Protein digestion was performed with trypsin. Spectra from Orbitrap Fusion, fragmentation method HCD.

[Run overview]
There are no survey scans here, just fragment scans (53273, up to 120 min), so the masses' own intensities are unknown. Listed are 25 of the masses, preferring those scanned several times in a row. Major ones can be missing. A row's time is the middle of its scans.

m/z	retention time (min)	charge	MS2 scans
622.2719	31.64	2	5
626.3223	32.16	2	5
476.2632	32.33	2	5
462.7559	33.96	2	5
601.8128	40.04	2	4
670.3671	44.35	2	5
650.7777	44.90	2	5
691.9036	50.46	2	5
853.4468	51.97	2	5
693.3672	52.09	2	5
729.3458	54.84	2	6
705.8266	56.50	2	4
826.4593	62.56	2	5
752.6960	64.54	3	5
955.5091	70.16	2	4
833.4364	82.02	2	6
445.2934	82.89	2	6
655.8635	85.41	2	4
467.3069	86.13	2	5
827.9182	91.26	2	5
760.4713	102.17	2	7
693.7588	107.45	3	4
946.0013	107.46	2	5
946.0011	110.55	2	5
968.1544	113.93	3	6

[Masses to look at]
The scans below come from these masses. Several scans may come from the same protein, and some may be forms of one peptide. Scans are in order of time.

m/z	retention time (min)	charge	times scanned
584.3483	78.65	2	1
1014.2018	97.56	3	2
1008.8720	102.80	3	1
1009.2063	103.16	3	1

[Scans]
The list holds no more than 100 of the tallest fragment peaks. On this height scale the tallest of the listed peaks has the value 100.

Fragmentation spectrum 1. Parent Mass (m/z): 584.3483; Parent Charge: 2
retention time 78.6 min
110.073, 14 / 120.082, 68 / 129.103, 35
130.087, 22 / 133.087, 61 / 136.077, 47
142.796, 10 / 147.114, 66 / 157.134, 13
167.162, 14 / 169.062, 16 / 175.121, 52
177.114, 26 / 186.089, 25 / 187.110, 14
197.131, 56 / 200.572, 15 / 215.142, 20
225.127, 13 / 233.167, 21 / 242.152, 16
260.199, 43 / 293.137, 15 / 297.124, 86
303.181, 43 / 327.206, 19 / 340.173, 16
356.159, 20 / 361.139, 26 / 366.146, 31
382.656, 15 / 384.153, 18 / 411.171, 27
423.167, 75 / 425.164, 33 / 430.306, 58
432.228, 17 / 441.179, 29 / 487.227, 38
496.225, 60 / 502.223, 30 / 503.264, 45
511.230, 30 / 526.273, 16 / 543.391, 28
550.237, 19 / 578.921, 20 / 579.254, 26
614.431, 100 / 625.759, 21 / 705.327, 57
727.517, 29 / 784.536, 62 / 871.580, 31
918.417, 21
Peak assignments: {"y1": 147.114, "y2": 260.199, "y4": 430.306, "y5": 543.391, "y6": 614.431, "y7": 727.517, "y8": 784.536, "y9": 871.580, "b2": 169.062, "b3": 297.124, "b4": 384.153, "b5": 441.179, "y1-18": 129.103, "y1-17": 130.087, "b4-18": 366.146, "b5-18": 423.167, "a4": 356.159, "GIA internal": 242.152}
ID: [Gln->pyro-Glu]-QGQSGIALGLIK - very high

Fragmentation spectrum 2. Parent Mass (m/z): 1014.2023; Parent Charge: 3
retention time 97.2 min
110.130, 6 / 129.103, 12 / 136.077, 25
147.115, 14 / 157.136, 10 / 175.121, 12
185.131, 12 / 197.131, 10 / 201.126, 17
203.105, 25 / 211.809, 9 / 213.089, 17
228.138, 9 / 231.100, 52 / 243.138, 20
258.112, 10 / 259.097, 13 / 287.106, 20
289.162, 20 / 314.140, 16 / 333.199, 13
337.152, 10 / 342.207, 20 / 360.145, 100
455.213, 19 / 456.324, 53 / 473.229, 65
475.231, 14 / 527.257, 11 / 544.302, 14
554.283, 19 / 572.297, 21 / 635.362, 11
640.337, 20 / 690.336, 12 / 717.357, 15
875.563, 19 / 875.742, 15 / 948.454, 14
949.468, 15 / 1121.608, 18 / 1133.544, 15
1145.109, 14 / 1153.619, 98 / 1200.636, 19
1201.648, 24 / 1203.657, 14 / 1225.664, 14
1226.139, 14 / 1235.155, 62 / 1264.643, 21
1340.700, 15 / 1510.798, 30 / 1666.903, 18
Peak assignments: {"y1": 147.115, "y4": 456.324, "y11": 1225.664, "y12": 1340.700, "y14": 1510.798, "y16": 1666.903, "y22^2": 1153.619, "y23^2": 1235.155, "b2": 231.100, "b3": 360.145, "b4": 473.229, "b5": 572.297, "y1-18": 129.103, "y22-17^2": 1145.109, "y23-18^2": 1226.139, "b2-18": 213.089, "b4-18": 455.213, "b5-18": 554.283, "b6-18": 717.357, "a2": 203.105, "a5": 544.302, "VP internal": 197.131, "TV internal": 201.126, "NL internal": 228.138, "EL internal": 243.138, "EE internal": 259.097, "PDT internal": 314.140, "ELV internal": 342.207, "PDTVNL internal": 640.337, "immonium Y": 136.077}
ID: TEELVYPDTVNLGVAVDTDHGLM[Oxidation]VPVIK - high

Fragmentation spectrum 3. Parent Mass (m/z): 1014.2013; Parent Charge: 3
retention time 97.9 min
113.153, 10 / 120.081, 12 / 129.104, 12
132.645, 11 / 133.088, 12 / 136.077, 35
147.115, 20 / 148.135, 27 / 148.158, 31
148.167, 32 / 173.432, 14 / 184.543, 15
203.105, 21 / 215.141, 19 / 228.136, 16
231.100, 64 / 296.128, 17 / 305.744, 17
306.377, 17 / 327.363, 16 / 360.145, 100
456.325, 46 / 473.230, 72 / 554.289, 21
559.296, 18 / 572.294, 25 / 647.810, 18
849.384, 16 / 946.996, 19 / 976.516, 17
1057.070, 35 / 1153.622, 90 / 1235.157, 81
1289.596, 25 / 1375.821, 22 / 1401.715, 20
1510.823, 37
Same precursor as scan 2. Recurring here: scan 2's b2, b3, b4, y1, y4, y14, y22^2 and y23^2.
Peak assignments: {"y1": 147.115, "y4": 456.325, "y14": 1510.823, "y22^2": 1153.622, "y23^2": 1235.157, "b2": 231.100, "b3": 360.145, "b4": 473.230, "y1-18": 129.104, "b5-18": 554.289, "a2": 203.105, "NL internal": 228.136, "immonium Y": 136.077}
ID: TEELVYPDTVNLGVAVDTDHGLM[Oxidation]VPVIK - high

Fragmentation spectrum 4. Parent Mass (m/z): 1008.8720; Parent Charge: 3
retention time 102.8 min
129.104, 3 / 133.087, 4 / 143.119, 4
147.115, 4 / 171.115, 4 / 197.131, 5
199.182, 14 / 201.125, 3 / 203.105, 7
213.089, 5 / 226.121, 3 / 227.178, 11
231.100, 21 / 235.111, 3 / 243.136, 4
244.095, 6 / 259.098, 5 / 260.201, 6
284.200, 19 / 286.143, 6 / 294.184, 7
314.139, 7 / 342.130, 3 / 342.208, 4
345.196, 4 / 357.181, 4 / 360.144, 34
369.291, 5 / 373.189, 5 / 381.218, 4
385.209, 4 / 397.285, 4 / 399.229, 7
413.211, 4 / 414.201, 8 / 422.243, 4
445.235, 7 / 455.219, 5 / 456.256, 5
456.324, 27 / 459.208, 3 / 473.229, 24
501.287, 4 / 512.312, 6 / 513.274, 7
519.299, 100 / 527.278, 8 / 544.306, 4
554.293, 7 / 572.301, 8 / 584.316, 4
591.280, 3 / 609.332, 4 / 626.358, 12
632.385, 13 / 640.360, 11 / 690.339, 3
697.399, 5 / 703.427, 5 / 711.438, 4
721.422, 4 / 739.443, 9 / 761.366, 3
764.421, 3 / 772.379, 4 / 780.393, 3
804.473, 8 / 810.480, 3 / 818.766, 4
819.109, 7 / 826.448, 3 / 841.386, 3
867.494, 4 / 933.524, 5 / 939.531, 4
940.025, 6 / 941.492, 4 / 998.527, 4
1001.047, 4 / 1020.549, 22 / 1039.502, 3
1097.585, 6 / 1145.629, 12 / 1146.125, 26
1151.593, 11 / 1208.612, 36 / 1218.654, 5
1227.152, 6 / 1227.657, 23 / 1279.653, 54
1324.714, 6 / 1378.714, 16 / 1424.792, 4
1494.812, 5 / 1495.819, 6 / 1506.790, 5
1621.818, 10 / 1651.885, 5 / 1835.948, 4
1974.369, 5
Relative to scan 3, this peptide measures about 15.99 Da lighter. The peaks in common include scan 3's b2, b3, b4, y1 and y4. Shifted by that mass, divided by the ion's charge: that scan's y14 to 1494.812, y22^2 to 1145.629, y23^2 to 1227.152.
Peak assignments: {"y1": 147.115, "y2": 260.201, "y4": 456.324, "y12": 1324.714, "y14": 1494.812, "y18^2": 939.531, "y22^2": 1145.629, "y23^2": 1227.152, "b2": 231.100, "b3": 360.144, "b4": 473.229, "b5": 572.301, "y1-18": 129.104, "y23-17^2": 1218.654, "b2-18": 213.089, "b3-18": 342.130, "b4-18": 455.219, "b5-18": 554.293, "a2": 203.105, "a4": 445.235, "a5": 544.306, "AVD internal": 286.143, "PDT internal": 314.139, "ELV internal": 342.208, "PDTV internal": 413.211, "y18^2+i": 940.025, "y22^2+i": 1146.125, "y14+i": 1495.819}
ID: TEELVYPDTVNLGVAVDTDHGLMVPVIK - high
Probably mixed in: IIGLDQVAGMSETALPGAFK, charge 2, m/z 1009.55; its peaks: b2 227.178, b3 284.200, y2 294.184, b4 397.285, y4 422.243, b5 512.312, y5 519.299, y6 632.385, y7 703.427, b7 739.443, y8 804.473, b8 810.480, y10 1020.549, y11 1151.593, y12 1208.612, y13 1279.653, y14 1378.714, y16 1621.818

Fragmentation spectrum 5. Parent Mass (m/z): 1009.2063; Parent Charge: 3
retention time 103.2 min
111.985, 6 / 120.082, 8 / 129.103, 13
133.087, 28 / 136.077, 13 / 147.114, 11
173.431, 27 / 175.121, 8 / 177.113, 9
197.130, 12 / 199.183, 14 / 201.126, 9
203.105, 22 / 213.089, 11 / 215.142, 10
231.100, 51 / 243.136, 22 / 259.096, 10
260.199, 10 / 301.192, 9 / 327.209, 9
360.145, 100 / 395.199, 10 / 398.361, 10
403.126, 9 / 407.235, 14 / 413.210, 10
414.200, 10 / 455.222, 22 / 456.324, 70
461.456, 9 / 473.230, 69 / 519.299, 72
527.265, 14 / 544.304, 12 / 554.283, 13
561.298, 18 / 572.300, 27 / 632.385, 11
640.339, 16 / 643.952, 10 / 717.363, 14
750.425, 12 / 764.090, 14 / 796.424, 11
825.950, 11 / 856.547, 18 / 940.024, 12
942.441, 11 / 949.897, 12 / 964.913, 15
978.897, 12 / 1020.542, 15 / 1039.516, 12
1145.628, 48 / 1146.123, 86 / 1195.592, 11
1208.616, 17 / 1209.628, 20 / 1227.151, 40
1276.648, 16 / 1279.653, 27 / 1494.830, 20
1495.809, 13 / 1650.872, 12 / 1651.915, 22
Peak assignments: {"y1": 147.114, "y2": 260.199, "y4": 456.324, "y8": 856.547, "y14": 1494.830, "y16^2": 825.950, "y22^2": 1145.628, "y23^2": 1227.151, "b2": 231.100, "b3": 360.145, "b4": 473.230, "b5": 572.300, "y1-18": 129.103, "b2-18": 213.089, "b4-18": 455.222, "b5-18": 554.283, "b6-18": 717.363, "a2": 203.105, "a5": 544.304, "VP internal": 197.130, "TV internal": 201.126, "EL-28 internal": 215.142, "EL internal": 243.136, "EE internal": 259.096, "VNL internal": 327.209, "PDTV internal": 413.210, "PDTVNL internal": 640.339, "immonium Y": 136.077, "y22^2+i": 1146.123}
ID: TEELVYPDTVNLGVAVDTDHGLMVPVIK picked at isotope +1 - high

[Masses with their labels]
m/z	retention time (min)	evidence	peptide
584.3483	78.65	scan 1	[Gln->pyro-Glu]-QGQSGIALGLIK
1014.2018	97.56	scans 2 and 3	TEELVYPDTVNLGVAVDTDHGLM[Oxidation]VPVIK
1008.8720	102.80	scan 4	TEELVYPDTVNLGVAVDTDHGLMVPVIK
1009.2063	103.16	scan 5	TEELVYPDTVNLGVAVDTDHGLMVPVIK picked at isotope +1